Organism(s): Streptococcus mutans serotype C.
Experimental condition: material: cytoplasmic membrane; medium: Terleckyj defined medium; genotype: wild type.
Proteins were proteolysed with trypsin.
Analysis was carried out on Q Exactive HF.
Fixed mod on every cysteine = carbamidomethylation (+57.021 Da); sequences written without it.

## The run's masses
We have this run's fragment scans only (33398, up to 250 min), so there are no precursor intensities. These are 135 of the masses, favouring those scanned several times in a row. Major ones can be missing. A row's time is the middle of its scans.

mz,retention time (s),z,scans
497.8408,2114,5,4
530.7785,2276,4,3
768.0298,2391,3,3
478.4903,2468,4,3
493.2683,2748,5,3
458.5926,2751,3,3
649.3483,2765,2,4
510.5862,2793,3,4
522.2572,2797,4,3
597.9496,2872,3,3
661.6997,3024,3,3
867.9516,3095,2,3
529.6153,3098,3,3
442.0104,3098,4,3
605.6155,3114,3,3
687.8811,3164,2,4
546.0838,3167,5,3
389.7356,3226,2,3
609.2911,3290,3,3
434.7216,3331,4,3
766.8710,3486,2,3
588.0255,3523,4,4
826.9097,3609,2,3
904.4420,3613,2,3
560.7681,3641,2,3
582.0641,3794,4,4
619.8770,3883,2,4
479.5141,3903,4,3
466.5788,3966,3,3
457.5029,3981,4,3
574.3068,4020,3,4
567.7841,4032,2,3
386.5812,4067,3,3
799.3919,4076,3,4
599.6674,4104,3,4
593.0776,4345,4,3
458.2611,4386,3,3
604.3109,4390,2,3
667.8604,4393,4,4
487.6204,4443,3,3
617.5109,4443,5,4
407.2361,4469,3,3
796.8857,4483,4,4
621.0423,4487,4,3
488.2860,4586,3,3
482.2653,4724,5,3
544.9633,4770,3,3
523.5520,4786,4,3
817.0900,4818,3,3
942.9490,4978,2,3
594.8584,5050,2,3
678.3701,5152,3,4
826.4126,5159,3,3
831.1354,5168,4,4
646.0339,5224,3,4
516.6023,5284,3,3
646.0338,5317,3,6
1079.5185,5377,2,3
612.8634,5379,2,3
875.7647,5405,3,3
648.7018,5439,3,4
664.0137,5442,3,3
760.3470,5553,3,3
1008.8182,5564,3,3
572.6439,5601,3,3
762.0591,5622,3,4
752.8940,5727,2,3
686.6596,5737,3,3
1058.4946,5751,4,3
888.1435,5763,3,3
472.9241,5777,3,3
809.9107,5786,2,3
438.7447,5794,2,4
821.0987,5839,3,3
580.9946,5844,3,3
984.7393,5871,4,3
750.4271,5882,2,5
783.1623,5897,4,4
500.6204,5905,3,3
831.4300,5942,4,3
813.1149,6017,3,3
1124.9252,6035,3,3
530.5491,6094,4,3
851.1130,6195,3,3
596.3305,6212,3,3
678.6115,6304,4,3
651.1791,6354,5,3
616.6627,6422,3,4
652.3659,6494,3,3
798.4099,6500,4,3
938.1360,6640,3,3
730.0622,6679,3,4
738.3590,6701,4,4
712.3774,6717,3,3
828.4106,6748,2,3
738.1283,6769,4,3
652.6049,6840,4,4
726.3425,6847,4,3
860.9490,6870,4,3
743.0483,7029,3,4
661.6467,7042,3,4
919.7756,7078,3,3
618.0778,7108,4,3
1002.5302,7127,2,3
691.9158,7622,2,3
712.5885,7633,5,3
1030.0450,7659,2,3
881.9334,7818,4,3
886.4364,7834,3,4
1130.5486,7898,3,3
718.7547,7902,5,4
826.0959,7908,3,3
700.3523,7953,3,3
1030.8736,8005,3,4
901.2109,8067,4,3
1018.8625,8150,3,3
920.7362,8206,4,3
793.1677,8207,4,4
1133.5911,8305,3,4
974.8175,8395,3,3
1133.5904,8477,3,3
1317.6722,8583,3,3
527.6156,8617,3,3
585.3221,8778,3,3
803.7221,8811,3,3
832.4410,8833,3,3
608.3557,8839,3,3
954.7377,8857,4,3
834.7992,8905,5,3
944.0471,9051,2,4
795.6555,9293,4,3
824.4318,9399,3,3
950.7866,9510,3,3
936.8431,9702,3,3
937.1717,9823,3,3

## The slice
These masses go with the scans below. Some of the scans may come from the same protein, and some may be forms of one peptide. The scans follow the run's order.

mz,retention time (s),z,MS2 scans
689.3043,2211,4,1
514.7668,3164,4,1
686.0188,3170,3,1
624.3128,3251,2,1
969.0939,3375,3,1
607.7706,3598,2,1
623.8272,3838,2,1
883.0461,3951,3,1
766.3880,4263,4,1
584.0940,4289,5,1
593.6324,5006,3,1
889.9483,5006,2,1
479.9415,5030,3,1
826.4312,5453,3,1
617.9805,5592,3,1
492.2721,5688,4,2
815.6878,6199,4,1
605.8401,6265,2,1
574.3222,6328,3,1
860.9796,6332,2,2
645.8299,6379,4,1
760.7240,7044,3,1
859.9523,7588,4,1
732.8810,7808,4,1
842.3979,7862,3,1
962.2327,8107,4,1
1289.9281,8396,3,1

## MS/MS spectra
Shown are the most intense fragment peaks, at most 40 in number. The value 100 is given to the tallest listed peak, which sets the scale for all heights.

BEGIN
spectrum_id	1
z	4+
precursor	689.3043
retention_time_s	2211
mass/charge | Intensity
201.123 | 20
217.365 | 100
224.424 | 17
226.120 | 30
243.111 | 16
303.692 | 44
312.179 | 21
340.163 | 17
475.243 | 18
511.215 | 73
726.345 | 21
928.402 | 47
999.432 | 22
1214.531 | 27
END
Candidate peptides:
* EVENGMPQNLDNQASQASDNHYHR	90%
Ions assigned:
a2+: 201.123
PQ internal: 226.120
QN internal: 243.111
y2+: 312.179
PQN internal: 340.163
y3+: 475.243
b5-H2O+: 511.215
y5+: 726.345
y7+: 928.402
y10+: 1214.531

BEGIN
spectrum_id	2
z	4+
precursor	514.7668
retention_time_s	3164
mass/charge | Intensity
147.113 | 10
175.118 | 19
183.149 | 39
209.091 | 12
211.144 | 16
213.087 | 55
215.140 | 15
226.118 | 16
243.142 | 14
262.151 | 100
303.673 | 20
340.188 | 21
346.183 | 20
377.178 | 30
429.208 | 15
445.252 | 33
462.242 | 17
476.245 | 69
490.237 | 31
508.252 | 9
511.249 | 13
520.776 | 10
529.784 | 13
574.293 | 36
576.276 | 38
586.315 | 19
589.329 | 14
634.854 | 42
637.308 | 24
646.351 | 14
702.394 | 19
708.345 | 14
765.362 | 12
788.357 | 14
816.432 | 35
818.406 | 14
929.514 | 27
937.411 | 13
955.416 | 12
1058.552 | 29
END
Candidate peptides:
* NKGEFPDPIEINKEVGNR	99%
Ions assigned:
y1+: 175.118
PI-CO internal: 183.149
PI internal: 211.144
PD internal: 213.087
b2-NH3+: 226.118
b2+: 243.142
PIE internal: 340.188
y3+: 346.183
b4+: 429.208
y4+: 445.252
y9-H2O++: 520.776
y9++: 529.784
y5+: 574.293
b5+: 576.276
y11++: 634.854
y6+: 702.394
b7+: 788.357
y7+: 816.432
y8+: 929.514
y9+: 1058.552

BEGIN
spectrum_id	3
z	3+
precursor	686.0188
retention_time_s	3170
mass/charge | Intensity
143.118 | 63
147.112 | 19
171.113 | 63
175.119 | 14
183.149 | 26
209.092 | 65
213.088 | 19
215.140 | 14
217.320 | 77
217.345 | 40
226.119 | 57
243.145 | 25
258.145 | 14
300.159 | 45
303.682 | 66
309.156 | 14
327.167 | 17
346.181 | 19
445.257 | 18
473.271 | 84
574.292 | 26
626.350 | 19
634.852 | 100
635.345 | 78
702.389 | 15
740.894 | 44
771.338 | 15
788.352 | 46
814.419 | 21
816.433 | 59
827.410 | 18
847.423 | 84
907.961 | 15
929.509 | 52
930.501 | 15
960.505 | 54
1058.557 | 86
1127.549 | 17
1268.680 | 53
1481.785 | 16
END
The same neutral mass as scan 2, in a different charge state and at about the same time. Recurring here: that scan's y3+, y4+, y5+, y6+, y7+, y8+, y9+ and y11++.
Candidate peptides:
* NKGEFPDPIEINKEVGNR	99%
Ions assigned:
y1+: 175.119
PD internal: 213.088
b2-NH3+: 226.119
b2+: 243.145
KE internal: 258.145
y3+: 346.181
y4+: 445.257
y5+: 574.292
y11-NH3++: 626.350
y11++: 634.852
y6+: 702.389
y13++: 740.894
b7-NH3+: 771.338
b7+: 788.352
y14++: 814.419
y7+: 816.433
b15-NH3++: 847.423
y8+: 929.509
y9+: 1058.557
b10+: 1127.549
y11+: 1268.680

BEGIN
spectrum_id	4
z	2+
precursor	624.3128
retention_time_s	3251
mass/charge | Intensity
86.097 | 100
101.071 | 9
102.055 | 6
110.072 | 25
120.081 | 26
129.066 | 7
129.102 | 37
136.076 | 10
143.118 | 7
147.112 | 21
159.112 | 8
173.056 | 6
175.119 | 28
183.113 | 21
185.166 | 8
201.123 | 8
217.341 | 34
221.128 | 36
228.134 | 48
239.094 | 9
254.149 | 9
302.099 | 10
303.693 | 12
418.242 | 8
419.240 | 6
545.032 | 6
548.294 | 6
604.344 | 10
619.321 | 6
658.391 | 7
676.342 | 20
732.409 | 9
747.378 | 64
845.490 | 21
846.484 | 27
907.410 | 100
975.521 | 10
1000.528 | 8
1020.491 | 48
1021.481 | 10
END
Candidate peptides:
* AGVLCAQEMIR	99%
Ions assigned:
L/I immonium: 86.097
a2+: 101.071
E immonium: 102.055
b2+: 129.066
y1+: 175.119
b3+: 228.134
y3+: 419.240
y5+: 676.342
y6+: 747.378
y7+: 907.410
y8+: 1020.491

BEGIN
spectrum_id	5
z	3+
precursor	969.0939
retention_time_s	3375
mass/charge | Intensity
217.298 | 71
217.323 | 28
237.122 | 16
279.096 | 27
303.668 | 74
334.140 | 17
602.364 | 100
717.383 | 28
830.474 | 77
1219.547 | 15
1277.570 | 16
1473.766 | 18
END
Candidate peptides:
* STYDSDDTSDETNSNSQNIIDGIREK selected as M+1	60%
* none of these	40%
Ions assigned:
YD internal: 279.096
b3-H2O+: 334.140
y5+: 602.364
y6+: 717.383
y7+: 830.474
y22++: 1219.547
y13+: 1473.766

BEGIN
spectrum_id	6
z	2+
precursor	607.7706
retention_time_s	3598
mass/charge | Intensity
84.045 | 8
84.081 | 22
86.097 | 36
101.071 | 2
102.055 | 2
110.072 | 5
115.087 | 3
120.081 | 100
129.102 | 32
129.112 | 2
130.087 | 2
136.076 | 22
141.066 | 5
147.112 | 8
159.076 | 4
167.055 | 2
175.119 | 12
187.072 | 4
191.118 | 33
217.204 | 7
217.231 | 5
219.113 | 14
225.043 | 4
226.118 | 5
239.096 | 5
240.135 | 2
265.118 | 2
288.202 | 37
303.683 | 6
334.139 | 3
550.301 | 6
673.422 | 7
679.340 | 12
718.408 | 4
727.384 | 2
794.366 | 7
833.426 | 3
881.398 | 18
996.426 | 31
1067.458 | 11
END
Candidate peptides:
* FADSDEFDIR	99%
Ions assigned:
E-H2O immonium: 84.045
L/I immonium: 86.097
E immonium: 102.055
F immonium: 120.081
R immonium: 129.112
AD-CO internal: 159.076
y1+: 175.119
AD internal: 187.072
a2+: 191.118
b2+: 219.113
y2+: 288.202
b3+: 334.139
y4+: 550.301
y5+: 679.340
y6+: 794.366
y7+: 881.398
y8+: 996.426
y9+: 1067.458

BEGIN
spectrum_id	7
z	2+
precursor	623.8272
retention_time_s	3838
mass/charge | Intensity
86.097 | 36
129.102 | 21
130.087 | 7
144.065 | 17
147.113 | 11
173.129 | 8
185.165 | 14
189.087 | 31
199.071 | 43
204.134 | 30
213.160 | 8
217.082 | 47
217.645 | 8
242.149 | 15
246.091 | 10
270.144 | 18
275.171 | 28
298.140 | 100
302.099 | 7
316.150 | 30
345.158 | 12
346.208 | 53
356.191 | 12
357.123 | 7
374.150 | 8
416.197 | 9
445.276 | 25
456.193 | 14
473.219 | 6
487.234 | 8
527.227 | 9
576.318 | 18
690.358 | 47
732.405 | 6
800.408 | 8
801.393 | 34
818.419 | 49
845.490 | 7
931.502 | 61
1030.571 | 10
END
Candidate peptides:
* DTVLQNMVAAGK	99%
Ions assigned:
L/I immonium: 86.097
y1-H2O+: 129.102
y1-NH3+: 130.087
y1+: 147.113
VL-CO internal: 185.165
a2+: 189.087
b2-H2O+: 199.071
y2+: 204.134
VL internal: 213.160
b2+: 217.082
LQ internal: 242.149
NM internal: 246.091
y3+: 275.171
b3-H2O+: 298.140
b3+: 316.150
NMV internal: 345.158
y4+: 346.208
LQN internal: 356.191
QNM internal: 374.150
NMVA internal: 416.197
y5+: 445.276
QNMV internal: 473.219
LQNM internal: 487.234
y6+: 576.318
y7+: 690.358
y8-NH3+: 801.393
y8+: 818.419
y9+: 931.502
y10+: 1030.571

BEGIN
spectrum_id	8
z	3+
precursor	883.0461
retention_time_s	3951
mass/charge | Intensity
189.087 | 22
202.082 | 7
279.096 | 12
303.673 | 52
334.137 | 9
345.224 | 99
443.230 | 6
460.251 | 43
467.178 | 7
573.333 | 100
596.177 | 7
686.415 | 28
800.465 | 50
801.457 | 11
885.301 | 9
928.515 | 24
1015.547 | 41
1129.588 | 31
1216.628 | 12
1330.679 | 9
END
Candidate peptides:
* STYDSDDTSDETNSNSQNIIDGIR	99%
Ions assigned:
b2+: 189.087
NS internal: 202.082
YD internal: 279.096
b3-H2O+: 334.137
y3+: 345.224
y4-NH3+: 443.230
y4+: 460.251
b4+: 467.178
y5+: 573.333
y6+: 686.415
y7+: 800.465
b8+: 885.301
y8+: 928.515
y9+: 1015.547
y10+: 1129.588
y11+: 1216.628
y12+: 1330.679

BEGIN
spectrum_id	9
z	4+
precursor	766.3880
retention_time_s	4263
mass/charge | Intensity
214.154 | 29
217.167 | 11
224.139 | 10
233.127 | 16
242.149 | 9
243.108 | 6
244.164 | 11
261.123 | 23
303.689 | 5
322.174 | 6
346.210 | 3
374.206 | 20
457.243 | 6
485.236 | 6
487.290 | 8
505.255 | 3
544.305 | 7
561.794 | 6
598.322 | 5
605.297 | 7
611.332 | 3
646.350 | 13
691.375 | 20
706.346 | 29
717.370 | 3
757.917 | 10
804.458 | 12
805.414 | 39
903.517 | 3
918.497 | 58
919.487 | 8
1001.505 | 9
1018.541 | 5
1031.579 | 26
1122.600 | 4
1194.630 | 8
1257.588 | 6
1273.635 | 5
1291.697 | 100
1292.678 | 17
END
Candidate peptides:
* NQLKHTDATLVETYSAGNTDVIFTQAPK	90%
Ions assigned:
b2+: 243.108
y2+: 244.164
b9++: 505.255
y5+: 544.305
b10++: 561.794
b11++: 611.332
y6+: 691.375
b13-H2O++: 717.370
y7+: 804.458
y8+: 903.517
y9+: 1018.541
b10+: 1122.600
y12-NH3+: 1273.635
Looks chimeric with: QLPYILVTNNTTR, charge 2, m/z 766.92; its peaks: b2+ 242.149, y5+ 605.297, y6+ 706.346, y7+ 805.414, y8+ 918.497, y9+ 1031.579, y11+ 1291.697

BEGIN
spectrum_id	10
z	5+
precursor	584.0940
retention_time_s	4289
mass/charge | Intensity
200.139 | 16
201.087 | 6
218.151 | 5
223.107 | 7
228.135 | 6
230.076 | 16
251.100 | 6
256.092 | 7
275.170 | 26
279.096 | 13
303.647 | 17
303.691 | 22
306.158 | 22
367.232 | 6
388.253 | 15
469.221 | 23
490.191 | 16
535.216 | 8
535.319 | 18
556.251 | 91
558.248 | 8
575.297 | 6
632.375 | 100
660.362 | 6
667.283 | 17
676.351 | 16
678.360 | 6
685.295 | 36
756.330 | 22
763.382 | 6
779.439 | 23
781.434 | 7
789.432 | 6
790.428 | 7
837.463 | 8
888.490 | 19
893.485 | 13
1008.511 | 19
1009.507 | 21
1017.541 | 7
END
Candidate peptides:
* KKDTVSLNLSHISHLTEEQAESYMR	90%
Ions assigned:
b4-H2O++: 228.135
y2+: 306.158
y3+: 469.221
y4+: 556.251
b12-NH3++: 660.362
y5-H2O+: 667.283
b18+++: 678.360
y5+: 685.295
y6+: 756.330
b15++: 837.463
b18-NH3++: 1008.511
Looks chimeric with: GTDNFPFLGAK, charge 2, m/z 583.79; its peaks: y3+ 275.170, y4+ 388.253, b5+ 535.216, y5+ 535.319, y6+ 632.375, y7+ 779.439, y8+ 893.485

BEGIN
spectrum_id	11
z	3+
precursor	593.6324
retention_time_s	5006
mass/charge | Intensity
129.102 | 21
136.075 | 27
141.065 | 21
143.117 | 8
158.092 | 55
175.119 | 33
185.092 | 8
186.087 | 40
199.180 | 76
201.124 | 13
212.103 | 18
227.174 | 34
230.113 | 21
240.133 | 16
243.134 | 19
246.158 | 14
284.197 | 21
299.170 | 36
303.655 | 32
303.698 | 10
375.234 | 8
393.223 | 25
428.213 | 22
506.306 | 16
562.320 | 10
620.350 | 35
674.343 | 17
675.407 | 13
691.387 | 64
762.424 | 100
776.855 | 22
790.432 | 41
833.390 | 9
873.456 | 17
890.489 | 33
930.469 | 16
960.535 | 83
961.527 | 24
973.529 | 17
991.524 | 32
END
Candidate peptides:
* NALEMTQTQAANLFAR	99%
Ions assigned:
a2+: 158.092
y1+: 175.119
b2+: 186.087
TQ-H2O internal: 212.103
TQ internal: 230.113
LE internal: 243.134
y2+: 246.158
b3+: 299.170
y3+: 393.223
b4+: 428.213
y4+: 506.306
y5+: 620.350
y6+: 691.387
y7+: 762.424
y8-NH3+: 873.456
y8+: 890.489
y9-H2O+: 973.529
y9+: 991.524
Looks chimeric with: LLGIDLGGTSIK, charge 2, m/z 593.86; its peaks: b2+ 227.174, b3+ 284.197, y6+ 562.320, y7+ 675.407, y8+ 790.432, y10+ 960.535

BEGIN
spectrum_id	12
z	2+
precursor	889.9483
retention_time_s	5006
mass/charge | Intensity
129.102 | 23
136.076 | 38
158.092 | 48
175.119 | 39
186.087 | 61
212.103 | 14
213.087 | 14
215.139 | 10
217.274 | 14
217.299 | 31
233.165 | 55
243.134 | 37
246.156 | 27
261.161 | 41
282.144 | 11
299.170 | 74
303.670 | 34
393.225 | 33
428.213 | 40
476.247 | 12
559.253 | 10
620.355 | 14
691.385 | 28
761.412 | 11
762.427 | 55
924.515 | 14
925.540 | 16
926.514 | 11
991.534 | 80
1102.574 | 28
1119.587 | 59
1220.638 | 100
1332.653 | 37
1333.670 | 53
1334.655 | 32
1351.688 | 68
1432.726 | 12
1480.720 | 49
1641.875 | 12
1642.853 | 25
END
The same neutral mass as scan 11, at another charge and at about the same time. Shared peaks include scan 11's b4+, y1+, y2+, y3+, y5+, y6+, y7+ and y9+.
Candidate peptides:
* NALEMTQTQAANLFAR	99%
Ions assigned:
a2+: 158.092
y1+: 175.119
b2+: 186.087
LE-CO internal: 215.139
LF-CO internal: 233.165
LE internal: 243.134
y2+: 246.156
LF internal: 261.161
b3-NH3+: 282.144
b3+: 299.170
y3+: 393.225
b4+: 428.213
b5+: 559.253
y5+: 620.355
y6+: 691.385
y7+: 762.427
y9+: 991.534
y10-NH3+: 1102.574
y10+: 1119.587
y11+: 1220.638
y12-H2O+: 1333.670
y12-NH3+: 1334.655
y12+: 1351.688
y13+: 1480.720

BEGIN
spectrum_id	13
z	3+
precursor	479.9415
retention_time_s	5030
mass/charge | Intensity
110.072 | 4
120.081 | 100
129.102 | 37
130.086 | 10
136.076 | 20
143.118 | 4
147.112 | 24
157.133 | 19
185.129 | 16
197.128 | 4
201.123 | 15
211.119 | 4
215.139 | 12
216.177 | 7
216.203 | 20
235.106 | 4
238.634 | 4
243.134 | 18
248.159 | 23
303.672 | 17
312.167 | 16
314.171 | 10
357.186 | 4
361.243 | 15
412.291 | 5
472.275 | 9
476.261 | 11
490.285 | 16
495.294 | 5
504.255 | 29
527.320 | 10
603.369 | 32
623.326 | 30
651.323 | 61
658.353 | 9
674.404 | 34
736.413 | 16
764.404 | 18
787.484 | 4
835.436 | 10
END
Candidate peptides:
* AREFFLALELTK	99%
Ions assigned:
F immonium: 120.081
y1-H2O+: 129.102
y1-NH3+: 130.086
y1+: 147.112
LA-CO internal: 157.133
LA internal: 185.129
LT-H2O internal: 197.128
b2-NH3+: 211.119
LT internal: 215.139
LE internal: 243.134
y2+: 248.159
ALE internal: 314.171
b3+: 357.186
y3+: 361.243
y4-H2O+: 472.275
a4+: 476.261
y4+: 490.285
b4+: 504.255
y5+: 603.369
a5+: 623.326
b5+: 651.323
y6+: 674.404
a6+: 736.413
b6+: 764.404
y7+: 787.484
b7+: 835.436

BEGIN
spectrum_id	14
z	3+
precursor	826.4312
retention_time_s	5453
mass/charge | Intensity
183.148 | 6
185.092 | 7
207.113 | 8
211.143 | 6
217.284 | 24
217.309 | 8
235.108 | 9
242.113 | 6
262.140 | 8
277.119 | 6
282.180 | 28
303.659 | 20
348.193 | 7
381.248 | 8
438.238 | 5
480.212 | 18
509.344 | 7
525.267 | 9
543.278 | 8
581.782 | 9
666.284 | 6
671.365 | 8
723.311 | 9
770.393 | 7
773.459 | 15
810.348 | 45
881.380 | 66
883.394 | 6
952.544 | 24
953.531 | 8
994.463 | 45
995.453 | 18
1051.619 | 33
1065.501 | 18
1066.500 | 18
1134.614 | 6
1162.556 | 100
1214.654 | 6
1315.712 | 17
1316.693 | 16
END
Candidate peptides:
* SPGSTIKPLAVYTPAIASGWSMDK	99%
Ions assigned:
PL-CO internal: 183.148
b2+: 185.092
PL internal: 211.143
b3+: 242.113
y2+: 262.140
PLA internal: 282.180
PLAV internal: 381.248
y4+: 480.212
b6-H2O+: 525.267
b6+: 543.278
y11++: 581.782
y5+: 666.284
b7+: 671.365
y6+: 723.311
y7+: 810.348
y8+: 881.380
b10+: 952.544
y9+: 994.463
b11+: 1051.619
y10+: 1065.501
y10+ 13C: 1066.500
y11+: 1162.556
b13+: 1315.712

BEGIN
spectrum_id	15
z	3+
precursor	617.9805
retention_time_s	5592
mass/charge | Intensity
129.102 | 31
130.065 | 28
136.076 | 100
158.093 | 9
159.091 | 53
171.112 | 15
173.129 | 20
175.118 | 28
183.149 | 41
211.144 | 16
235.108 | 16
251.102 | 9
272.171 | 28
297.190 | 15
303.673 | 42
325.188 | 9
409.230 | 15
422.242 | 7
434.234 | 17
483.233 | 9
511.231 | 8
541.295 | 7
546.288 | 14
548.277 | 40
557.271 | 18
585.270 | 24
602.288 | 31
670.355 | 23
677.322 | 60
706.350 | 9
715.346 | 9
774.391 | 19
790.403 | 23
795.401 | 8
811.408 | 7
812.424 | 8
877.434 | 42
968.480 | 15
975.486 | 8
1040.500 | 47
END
Candidate peptides:
* GPGIYNPLYSIENATSR	99%
Ions assigned:
Y immonium: 136.076
y1-NH3+: 158.093
GI internal: 171.112
y1+: 175.118
PL-CO internal: 183.149
PL internal: 211.144
YS internal: 251.102
a4+: 297.190
b4+: 325.188
y4+: 434.234
y5+: 548.277
b6-NH3+: 585.270
b6+: 602.288
y6+: 677.322
y7+: 790.403
b8-NH3+: 795.401
b8+: 812.424
y8+: 877.434
b9+: 975.486
y9+: 1040.500

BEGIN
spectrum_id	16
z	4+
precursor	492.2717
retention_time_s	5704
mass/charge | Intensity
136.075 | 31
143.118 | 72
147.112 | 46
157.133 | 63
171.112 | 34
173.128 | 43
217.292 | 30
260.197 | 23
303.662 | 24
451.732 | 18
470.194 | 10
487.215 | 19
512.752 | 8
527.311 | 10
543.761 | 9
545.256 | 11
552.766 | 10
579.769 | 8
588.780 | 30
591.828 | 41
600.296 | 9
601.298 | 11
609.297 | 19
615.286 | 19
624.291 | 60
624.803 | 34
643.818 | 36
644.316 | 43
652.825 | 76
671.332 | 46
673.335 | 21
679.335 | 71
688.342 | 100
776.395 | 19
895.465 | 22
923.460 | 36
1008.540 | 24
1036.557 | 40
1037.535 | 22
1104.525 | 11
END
Candidate peptides:
* AIKDNEIETIREFFLK	90%
Ions assigned:
y1+: 147.112
a2+: 157.133
y2+: 260.197
y8++: 527.311
y9++: 591.828
b6+: 671.332

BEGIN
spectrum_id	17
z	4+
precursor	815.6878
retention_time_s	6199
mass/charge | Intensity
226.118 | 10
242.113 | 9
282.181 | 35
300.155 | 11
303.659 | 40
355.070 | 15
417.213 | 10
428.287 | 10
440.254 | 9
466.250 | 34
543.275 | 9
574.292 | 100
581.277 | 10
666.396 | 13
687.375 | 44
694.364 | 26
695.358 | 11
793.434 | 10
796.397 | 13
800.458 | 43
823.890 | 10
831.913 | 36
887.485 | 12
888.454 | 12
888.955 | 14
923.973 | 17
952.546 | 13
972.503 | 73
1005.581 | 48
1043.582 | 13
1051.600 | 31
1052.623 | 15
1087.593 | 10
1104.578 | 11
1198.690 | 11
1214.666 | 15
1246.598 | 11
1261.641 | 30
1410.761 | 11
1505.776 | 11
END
Candidate peptides:
* SPGSTIKPLAVYTPAIASGWSMDKLLPNTSR selected as M+1	99%
Ions assigned:
b3+: 242.113
PLA internal: 282.181
b6+: 543.275
y5+: 574.292
y6+: 687.375
y14++: 796.397
y7+: 800.458
y15++: 831.913
y16++: 888.454
y16++ 13C: 888.955
y17++: 923.973
b10+: 952.546
y18++: 972.503
y9+: 1043.582
b11+: 1051.600
b12+: 1214.666
y11+: 1261.641

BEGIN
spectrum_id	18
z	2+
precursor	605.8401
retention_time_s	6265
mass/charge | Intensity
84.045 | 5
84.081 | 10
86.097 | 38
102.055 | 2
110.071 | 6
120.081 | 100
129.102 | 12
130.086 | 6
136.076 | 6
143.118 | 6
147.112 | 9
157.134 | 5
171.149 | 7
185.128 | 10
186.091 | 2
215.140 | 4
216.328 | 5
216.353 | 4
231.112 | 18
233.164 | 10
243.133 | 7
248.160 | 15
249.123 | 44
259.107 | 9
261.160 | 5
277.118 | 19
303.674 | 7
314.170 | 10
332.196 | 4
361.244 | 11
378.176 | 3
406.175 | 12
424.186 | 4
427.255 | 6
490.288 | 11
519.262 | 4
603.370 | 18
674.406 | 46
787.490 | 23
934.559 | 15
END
Compared with scan 13, this peptide measures about 227.14 Da lighter. Recurring here: scan 13's y1+, y2+, y3+, y4+, y5+, y6+ and y7+. Moved by the same mass: that scan's b4+ to 277.118 (b2+ here), b5+ to 424.186 (b3+ here).
Candidate peptides:
* EFFLALELTK	99%
Ions assigned:
E-H2O immonium: 84.045
K-NH3 immonium: 84.081
L/I immonium: 86.097
a1+: 102.055
F immonium: 120.081
y1-H2O+: 129.102
y1-NH3+: 130.086
y1+: 147.112
LA-CO internal: 157.134
LA internal: 185.128
LT internal: 215.140
FL-CO internal: 233.164
LE internal: 243.133
y2+: 248.160
a2+: 249.123
b2-H2O+: 259.107
FL internal: 261.160
b2+: 277.118
ALE internal: 314.170
FLA internal: 332.196
y3+: 361.244
b3-H2O+: 406.175
b3+: 424.186
LALE internal: 427.255
y4+: 490.288
b4-H2O+: 519.262
y5+: 603.370
y6+: 674.406
y7+: 787.490
y8+: 934.559

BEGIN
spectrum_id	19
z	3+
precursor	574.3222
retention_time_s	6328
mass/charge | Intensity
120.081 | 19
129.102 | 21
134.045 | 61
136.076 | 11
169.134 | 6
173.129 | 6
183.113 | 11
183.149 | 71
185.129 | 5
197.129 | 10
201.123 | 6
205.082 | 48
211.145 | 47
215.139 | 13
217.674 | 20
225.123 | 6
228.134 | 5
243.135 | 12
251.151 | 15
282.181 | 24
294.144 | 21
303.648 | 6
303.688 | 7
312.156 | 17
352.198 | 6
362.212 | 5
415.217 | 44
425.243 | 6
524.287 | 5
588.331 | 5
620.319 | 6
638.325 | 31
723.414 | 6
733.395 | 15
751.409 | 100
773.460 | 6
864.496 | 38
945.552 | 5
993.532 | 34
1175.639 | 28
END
Candidate peptides:
* TLHTANLIEISIPIAD	99%
Ions assigned:
y1+: 134.045
IS-CO internal: 173.129
IS-H2O internal: 183.113
IP-CO internal: 183.149
IA internal: 185.129
b2-H2O+: 197.129
IS internal: 201.123
y2+: 205.082
IP internal: 211.145
b2+: 215.139
IE-H2O internal: 225.123
NL internal: 228.134
IE internal: 243.135
LH internal: 251.151
PIA internal: 282.181
b3+: 352.198
y4+: 415.217
b5+: 524.287
b11-H2O++: 588.331
b6-H2O+: 620.319
b6+: 638.325
a7+: 723.414
b7-H2O+: 733.395
b7+: 751.409
b8+: 864.496
b9+: 993.532
b11-H2O+: 1175.639

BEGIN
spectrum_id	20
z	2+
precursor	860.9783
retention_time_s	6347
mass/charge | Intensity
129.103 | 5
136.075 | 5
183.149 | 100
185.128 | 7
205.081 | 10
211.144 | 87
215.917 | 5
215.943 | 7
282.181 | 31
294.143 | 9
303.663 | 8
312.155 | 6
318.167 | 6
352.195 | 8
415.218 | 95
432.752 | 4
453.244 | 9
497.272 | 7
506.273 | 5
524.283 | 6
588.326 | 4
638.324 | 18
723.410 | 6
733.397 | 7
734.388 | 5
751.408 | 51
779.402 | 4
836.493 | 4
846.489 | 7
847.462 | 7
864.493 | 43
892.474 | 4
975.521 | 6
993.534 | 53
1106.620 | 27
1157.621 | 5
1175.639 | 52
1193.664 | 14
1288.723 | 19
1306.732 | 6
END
The same neutral mass as scan 19, at another charge and at about the same time. Recurring here: that scan's b3+, b5+, b6+, b7+, b8+, b9+, y2+ and y4+.
Candidate peptides:
* TLHTANLIEISIPIAD	99%
Ions assigned:
IP-CO internal: 183.149
IA internal: 185.128
y2+: 205.081
IP internal: 211.144
PIA internal: 282.181
y3+: 318.167
b3+: 352.195
y4+: 415.218
b8++: 432.752
b4+: 453.244
b9++: 497.272
b5-H2O+: 506.273
b5+: 524.283
b11-H2O++: 588.326
b6+: 638.324
a7+: 723.410
b7-H2O+: 733.397
b7-NH3+: 734.388
b7+: 751.408
a8+: 836.493
b8-H2O+: 846.489
b8-NH3+: 847.462
b8+: 864.493
b9-H2O+: 975.521
b9+: 993.534
b10+: 1106.620
b11-H2O+: 1175.639
b12-H2O+: 1288.723
b12+: 1306.732

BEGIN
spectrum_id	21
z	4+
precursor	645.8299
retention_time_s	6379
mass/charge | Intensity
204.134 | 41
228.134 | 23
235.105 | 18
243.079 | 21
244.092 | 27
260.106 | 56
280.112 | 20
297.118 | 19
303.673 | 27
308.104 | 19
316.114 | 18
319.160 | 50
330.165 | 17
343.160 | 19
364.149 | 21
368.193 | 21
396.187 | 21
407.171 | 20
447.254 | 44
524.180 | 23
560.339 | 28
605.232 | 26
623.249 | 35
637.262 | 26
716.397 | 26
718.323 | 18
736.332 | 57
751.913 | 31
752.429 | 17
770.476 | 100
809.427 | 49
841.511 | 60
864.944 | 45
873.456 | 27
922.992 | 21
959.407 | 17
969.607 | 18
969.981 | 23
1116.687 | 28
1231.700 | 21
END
Candidate peptides:
* VCFSEIVQDAAEDFKAPIIKDGK	99%
Ions assigned:
y2+: 204.134
VQ internal: 228.134
FS internal: 235.105
QD internal: 244.092
b2+: 260.106
CF-CO internal: 280.112
CF internal: 308.104
AED internal: 316.114
y3+: 319.160
SEI internal: 330.165
VQD internal: 343.160
FSE internal: 364.149
b3+: 407.171
y4+: 447.254
CFSE internal: 524.180
y5+: 560.339
b5-H2O+: 605.232
b5+: 623.249
y13++: 716.397
b6-H2O+: 718.323
b6+: 736.332
y14++: 751.913
y7+: 770.476
y15++: 809.427
y8+: 841.511
y16-NH3++: 864.944
y16++: 873.456
y17++: 922.992
y9+: 969.607
y11+: 1231.700

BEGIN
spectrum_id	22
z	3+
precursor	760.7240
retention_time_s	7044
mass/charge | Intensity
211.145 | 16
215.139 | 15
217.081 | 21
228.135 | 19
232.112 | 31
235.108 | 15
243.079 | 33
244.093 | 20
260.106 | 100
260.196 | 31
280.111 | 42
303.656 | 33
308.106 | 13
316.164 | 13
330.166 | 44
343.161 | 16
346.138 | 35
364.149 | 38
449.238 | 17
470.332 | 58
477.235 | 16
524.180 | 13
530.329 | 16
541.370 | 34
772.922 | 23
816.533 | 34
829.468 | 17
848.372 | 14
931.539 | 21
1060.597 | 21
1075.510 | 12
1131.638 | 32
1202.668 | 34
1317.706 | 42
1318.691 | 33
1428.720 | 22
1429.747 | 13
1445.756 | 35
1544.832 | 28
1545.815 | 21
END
Compared with scan 21, this peptide measures about 300.14 Da lighter. Shared peaks include scan 21's b2+. Moved by the same mass, divided by the ion's charge: scan 21's y5+ to 260.196 (y2+ here), y7+ to 470.332 (y4+ here), y8+ to 541.370 (y5+ here), y17++ to 772.922 (y14++ here).
Candidate peptides:
* VCFSEIVQDAAEDFKAPIIK	99%
Ions assigned:
PI internal: 211.145
SE internal: 217.081
VQ internal: 228.135
a2+: 232.112
FS internal: 235.108
QD internal: 244.093
b2+: 260.106
y2+: 260.196
CF-CO internal: 280.111
CF internal: 308.106
SEI internal: 330.166
VQD internal: 343.161
FSE-H2O internal: 346.138
FSE internal: 364.149
y4+: 470.332
FSEI internal: 477.235
CFSE internal: 524.180
y5+: 541.370
y14++: 772.922
y7+: 816.533
y15++: 829.468
y9+: 1060.597
y10+: 1131.638
y11+: 1202.668
y12+: 1317.706
y13-NH3+: 1428.720
y13+: 1445.756
y14+: 1544.832

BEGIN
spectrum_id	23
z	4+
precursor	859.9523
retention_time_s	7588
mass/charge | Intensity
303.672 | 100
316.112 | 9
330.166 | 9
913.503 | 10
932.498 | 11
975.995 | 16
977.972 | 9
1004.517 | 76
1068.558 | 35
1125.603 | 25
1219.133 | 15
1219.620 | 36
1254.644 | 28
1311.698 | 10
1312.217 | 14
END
Candidate peptides:
* LTLDEAATLAGMLKGPGIYNPLYSIENATSRR selected as M+1	60%
* none of these	40%
Ions assigned:
DEA internal: 316.112
TLD internal: 330.166
y17++: 975.995
y18++: 1004.517
y19++: 1068.558
y22++: 1219.133
y23++: 1254.644

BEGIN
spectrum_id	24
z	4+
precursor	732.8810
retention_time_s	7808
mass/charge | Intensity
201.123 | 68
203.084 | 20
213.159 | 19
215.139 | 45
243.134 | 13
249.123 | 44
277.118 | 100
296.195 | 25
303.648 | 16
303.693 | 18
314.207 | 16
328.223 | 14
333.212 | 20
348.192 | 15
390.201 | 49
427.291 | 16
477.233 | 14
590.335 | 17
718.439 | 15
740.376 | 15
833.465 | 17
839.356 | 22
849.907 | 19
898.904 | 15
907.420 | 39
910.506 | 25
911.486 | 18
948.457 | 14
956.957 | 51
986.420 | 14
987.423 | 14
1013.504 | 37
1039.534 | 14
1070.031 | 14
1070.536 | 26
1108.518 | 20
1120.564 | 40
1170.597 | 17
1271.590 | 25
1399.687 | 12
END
Candidate peptides:
* SLFELVTLLVDNANKYCDDKGTVSVK	99%
Ions assigned:
b2+: 201.123
LV internal: 213.159
TL internal: 215.139
EL internal: 243.134
FE-CO internal: 249.123
FE internal: 277.118
LVT-H2O internal: 296.195
LVT internal: 314.207
TLL internal: 328.223
y3+: 333.212
b3+: 348.192
LFE internal: 390.201
LVTL internal: 427.291
b4+: 477.233
y7+: 718.439
y8+: 833.465
y15++: 849.907
y16-NH3++: 898.904
y16++: 907.420
y17++: 956.957
y18++: 1013.504
y19++: 1070.031
y19++ 13C: 1070.536
y10+: 1108.518
y20++: 1120.564
y11+: 1271.590
y12+: 1399.687

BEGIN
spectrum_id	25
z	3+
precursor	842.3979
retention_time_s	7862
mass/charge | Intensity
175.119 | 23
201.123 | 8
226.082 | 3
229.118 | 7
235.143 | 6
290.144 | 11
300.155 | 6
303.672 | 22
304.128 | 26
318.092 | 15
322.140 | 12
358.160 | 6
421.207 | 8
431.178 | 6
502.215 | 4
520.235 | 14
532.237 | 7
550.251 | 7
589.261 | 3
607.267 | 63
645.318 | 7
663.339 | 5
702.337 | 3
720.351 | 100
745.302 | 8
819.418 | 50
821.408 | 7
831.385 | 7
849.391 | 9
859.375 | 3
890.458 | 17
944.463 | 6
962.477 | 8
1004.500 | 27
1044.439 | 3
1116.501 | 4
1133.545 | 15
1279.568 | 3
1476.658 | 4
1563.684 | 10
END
Candidate peptides:
* GTYVELDAISDDLENAVISTEDR	99%
Ions assigned:
y1+: 175.119
IS internal: 201.123
VE internal: 229.118
y2+: 290.144
LDA internal: 300.155
b3-H2O+: 304.128
SDD internal: 318.092
b3+: 322.140
ELD internal: 358.160
b4+: 421.207
ISDD internal: 431.178
y4+: 520.235
b5-H2O+: 532.237
b5+: 550.251
y5-H2O+: 589.261
y5+: 607.267
b6-H2O+: 645.318
b6+: 663.339
y6-H2O+: 702.337
y6+: 720.351
y7+: 819.418
a8+: 821.408
b8-H2O+: 831.385
b8+: 849.391
y8+: 890.458
b9-H2O+: 944.463
b9+: 962.477
y9+: 1004.500
y10-NH3+: 1116.501
y10+: 1133.545
b12+: 1279.568

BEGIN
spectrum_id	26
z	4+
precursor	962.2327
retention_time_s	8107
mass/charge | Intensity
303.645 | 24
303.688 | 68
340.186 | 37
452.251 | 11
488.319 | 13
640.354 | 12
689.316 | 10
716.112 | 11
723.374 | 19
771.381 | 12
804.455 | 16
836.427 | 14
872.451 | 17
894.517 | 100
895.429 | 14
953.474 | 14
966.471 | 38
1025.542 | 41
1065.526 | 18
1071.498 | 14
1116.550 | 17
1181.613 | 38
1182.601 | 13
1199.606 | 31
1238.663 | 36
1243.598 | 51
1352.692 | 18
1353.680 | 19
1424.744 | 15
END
Candidate peptides:
* ELGVALGGSVTTNPLEMAQAYATFAN(+0.98)GGVMPTAHLISR	35%
* ELGVALGGSVTTNPLEMAQ(+0.98)AYATFANGGVMPTAHLISR	5%
* none of these	60%
Localization is not certain.
Ions assigned (top candidate):
PLE internal: 340.186
b5-H2O+: 452.251
y4+: 488.319
b7+: 640.354
y17++: 872.451
y8+: 894.517
y9+: 1025.542
b13-H2O+: 1181.613
b13-NH3+: 1182.601
b13+: 1199.606
y12+: 1238.663
y13+: 1353.680
y14+: 1424.744

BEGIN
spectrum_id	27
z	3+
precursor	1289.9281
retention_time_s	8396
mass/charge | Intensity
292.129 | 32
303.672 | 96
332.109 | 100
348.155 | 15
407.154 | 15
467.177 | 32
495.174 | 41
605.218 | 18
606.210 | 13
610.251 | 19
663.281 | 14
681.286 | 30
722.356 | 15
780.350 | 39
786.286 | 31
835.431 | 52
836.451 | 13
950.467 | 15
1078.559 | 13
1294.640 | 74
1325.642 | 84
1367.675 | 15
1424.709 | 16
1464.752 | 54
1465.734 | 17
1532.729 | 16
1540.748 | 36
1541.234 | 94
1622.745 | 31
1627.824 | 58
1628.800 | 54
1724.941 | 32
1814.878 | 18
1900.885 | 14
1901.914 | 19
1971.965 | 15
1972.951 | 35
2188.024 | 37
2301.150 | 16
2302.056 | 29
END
Candidate peptides:
* TDDYQYPSYFDAVISEASSVYGISEKDIVNNGYR selected as M+2	90%
Ions assigned:
YQ internal: 292.129
b3+: 332.109
YPS internal: 348.155
DYQ internal: 407.154
a4+: 467.177
b4+: 495.174
b5-H2O+: 605.218
b5-NH3+: 606.210
PSYFD internal: 610.251
PSYFDA internal: 681.286
y6+: 722.356
b6+: 786.286
y7+: 835.431
y8+: 950.467
y9+: 1078.559
y11+: 1294.640
y13+: 1464.752
y28++: 1540.748
y14+: 1627.824
y18+: 1971.965
y20+: 2188.024
y21+: 2301.150

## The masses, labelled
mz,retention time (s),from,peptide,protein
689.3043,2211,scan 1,EVENGMPQNLDNQASQASDNHYHR,pbp2a
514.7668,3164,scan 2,NKGEFPDPIEINKEVGNR,histidine kinase (Q8DUJ9)
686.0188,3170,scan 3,NKGEFPDPIEINKEVGNR,histidine kinase (Q8DUJ9)
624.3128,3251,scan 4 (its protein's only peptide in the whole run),AGVLCAQEMIR,Sugar ABC transporter substrate-binding protein (A0AAX1K1Y3) (rests on one peptide)
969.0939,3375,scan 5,STYDSDDTSDETNSNSQNIIDGIREK selected as M+1 (uncertain),"pbp2a, if the peptide is right"
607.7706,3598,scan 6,FADSDEFDIR,HIT family protein (A0AAX1K104)
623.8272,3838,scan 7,DTVLQNMVAAGK,pbp2a
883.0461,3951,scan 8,STYDSDDTSDETNSNSQNIIDGIR,pbp2a
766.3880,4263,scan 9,NQLKHTDATLVETYSAGNTDVIFTQAPK,DUF1827 family protein (A0AAX1JZI8)
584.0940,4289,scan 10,KKDTVSLNLSHISHLTEEQAESYMR,histidine kinase (Q8DUJ9)
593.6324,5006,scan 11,NALEMTQTQAANLFAR,HIT family protein (A0AAX1K104)
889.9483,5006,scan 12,NALEMTQTQAANLFAR,HIT family protein (A0AAX1K104)
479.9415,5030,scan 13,AREFFLALELTK,pbp2a
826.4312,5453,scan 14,SPGSTIKPLAVYTPAIASGWSMDK,pbp2a
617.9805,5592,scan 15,GPGIYNPLYSIENATSR,pbp2a
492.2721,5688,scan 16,AIKDNEIETIREFFLK,DUF1827 family protein (A0AAX1JZI8)
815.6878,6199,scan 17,SPGSTIKPLAVYTPAIASGWSMDKLLPNTSR selected as M+1,pbp2a
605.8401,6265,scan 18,EFFLALELTK,pbp2a
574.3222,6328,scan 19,TLHTANLIEISIPIAD,DUF1827 family protein (A0AAX1JZI8)
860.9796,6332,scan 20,TLHTANLIEISIPIAD,DUF1827 family protein (A0AAX1JZI8)
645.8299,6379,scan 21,VCFSEIVQDAAEDFKAPIIKDGK,histidine kinase (Q8DUJ9)
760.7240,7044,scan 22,VCFSEIVQDAAEDFKAPIIK,histidine kinase (Q8DUJ9)
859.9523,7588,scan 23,LTLDEAATLAGMLKGPGIYNPLYSIENATSRR selected as M+1 (uncertain),"pbp2a, if the peptide is right"
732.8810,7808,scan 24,SLFELVTLLVDNANKYCDDKGTVSVK,histidine kinase (Q8DUJ9)
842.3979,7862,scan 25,GTYVELDAISDDLENAVISTEDR,pbp2a
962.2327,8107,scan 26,ELGVALGGSVTTNPLEMAQAYATFAN(+0.98)GGVMPTAHLISR (only a guess),"pbp2a, if the peptide is right"
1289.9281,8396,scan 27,TDDYQYPSYFDAVISEASSVYGISEKDIVNNGYR selected as M+2,pbp2a

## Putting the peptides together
- Scans 1, 7, 8, 13, 14, 15, 17, 18, 25 and 27: 10 peptides of Penicillin-binding protein PBP2A (pbp2a, A0AAX1K1Z5). These scans cover residues 24-47, 138-160, 209-220, 273-289, 291-302, 328-361, 435-465 and 700-723 of its 758 residues. Scans 5, 23 and 26 may belong here too.
- Scans 2, 3, 10, 21, 22 and 24: 5 peptides of histidine kinase (SMU_928, Q8DUJ9). These scans cover residues 52-69, 89-113, 267-289 and 307-332 of its 412 residues.
- Scans 6, 11 and 12: 2 peptides of HIT family protein (IGS65_005810, A0AAX1K104). These scans cover residues 49-64 and 106-115 of its 139 residues.
- Scans 9, 16, 19 and 20: 3 peptides of DUF1827 family protein (IGS65_005145, A0AAX1JZI8). These scans cover residues 16-43, 55-70 and 85-100 of its 100 residues.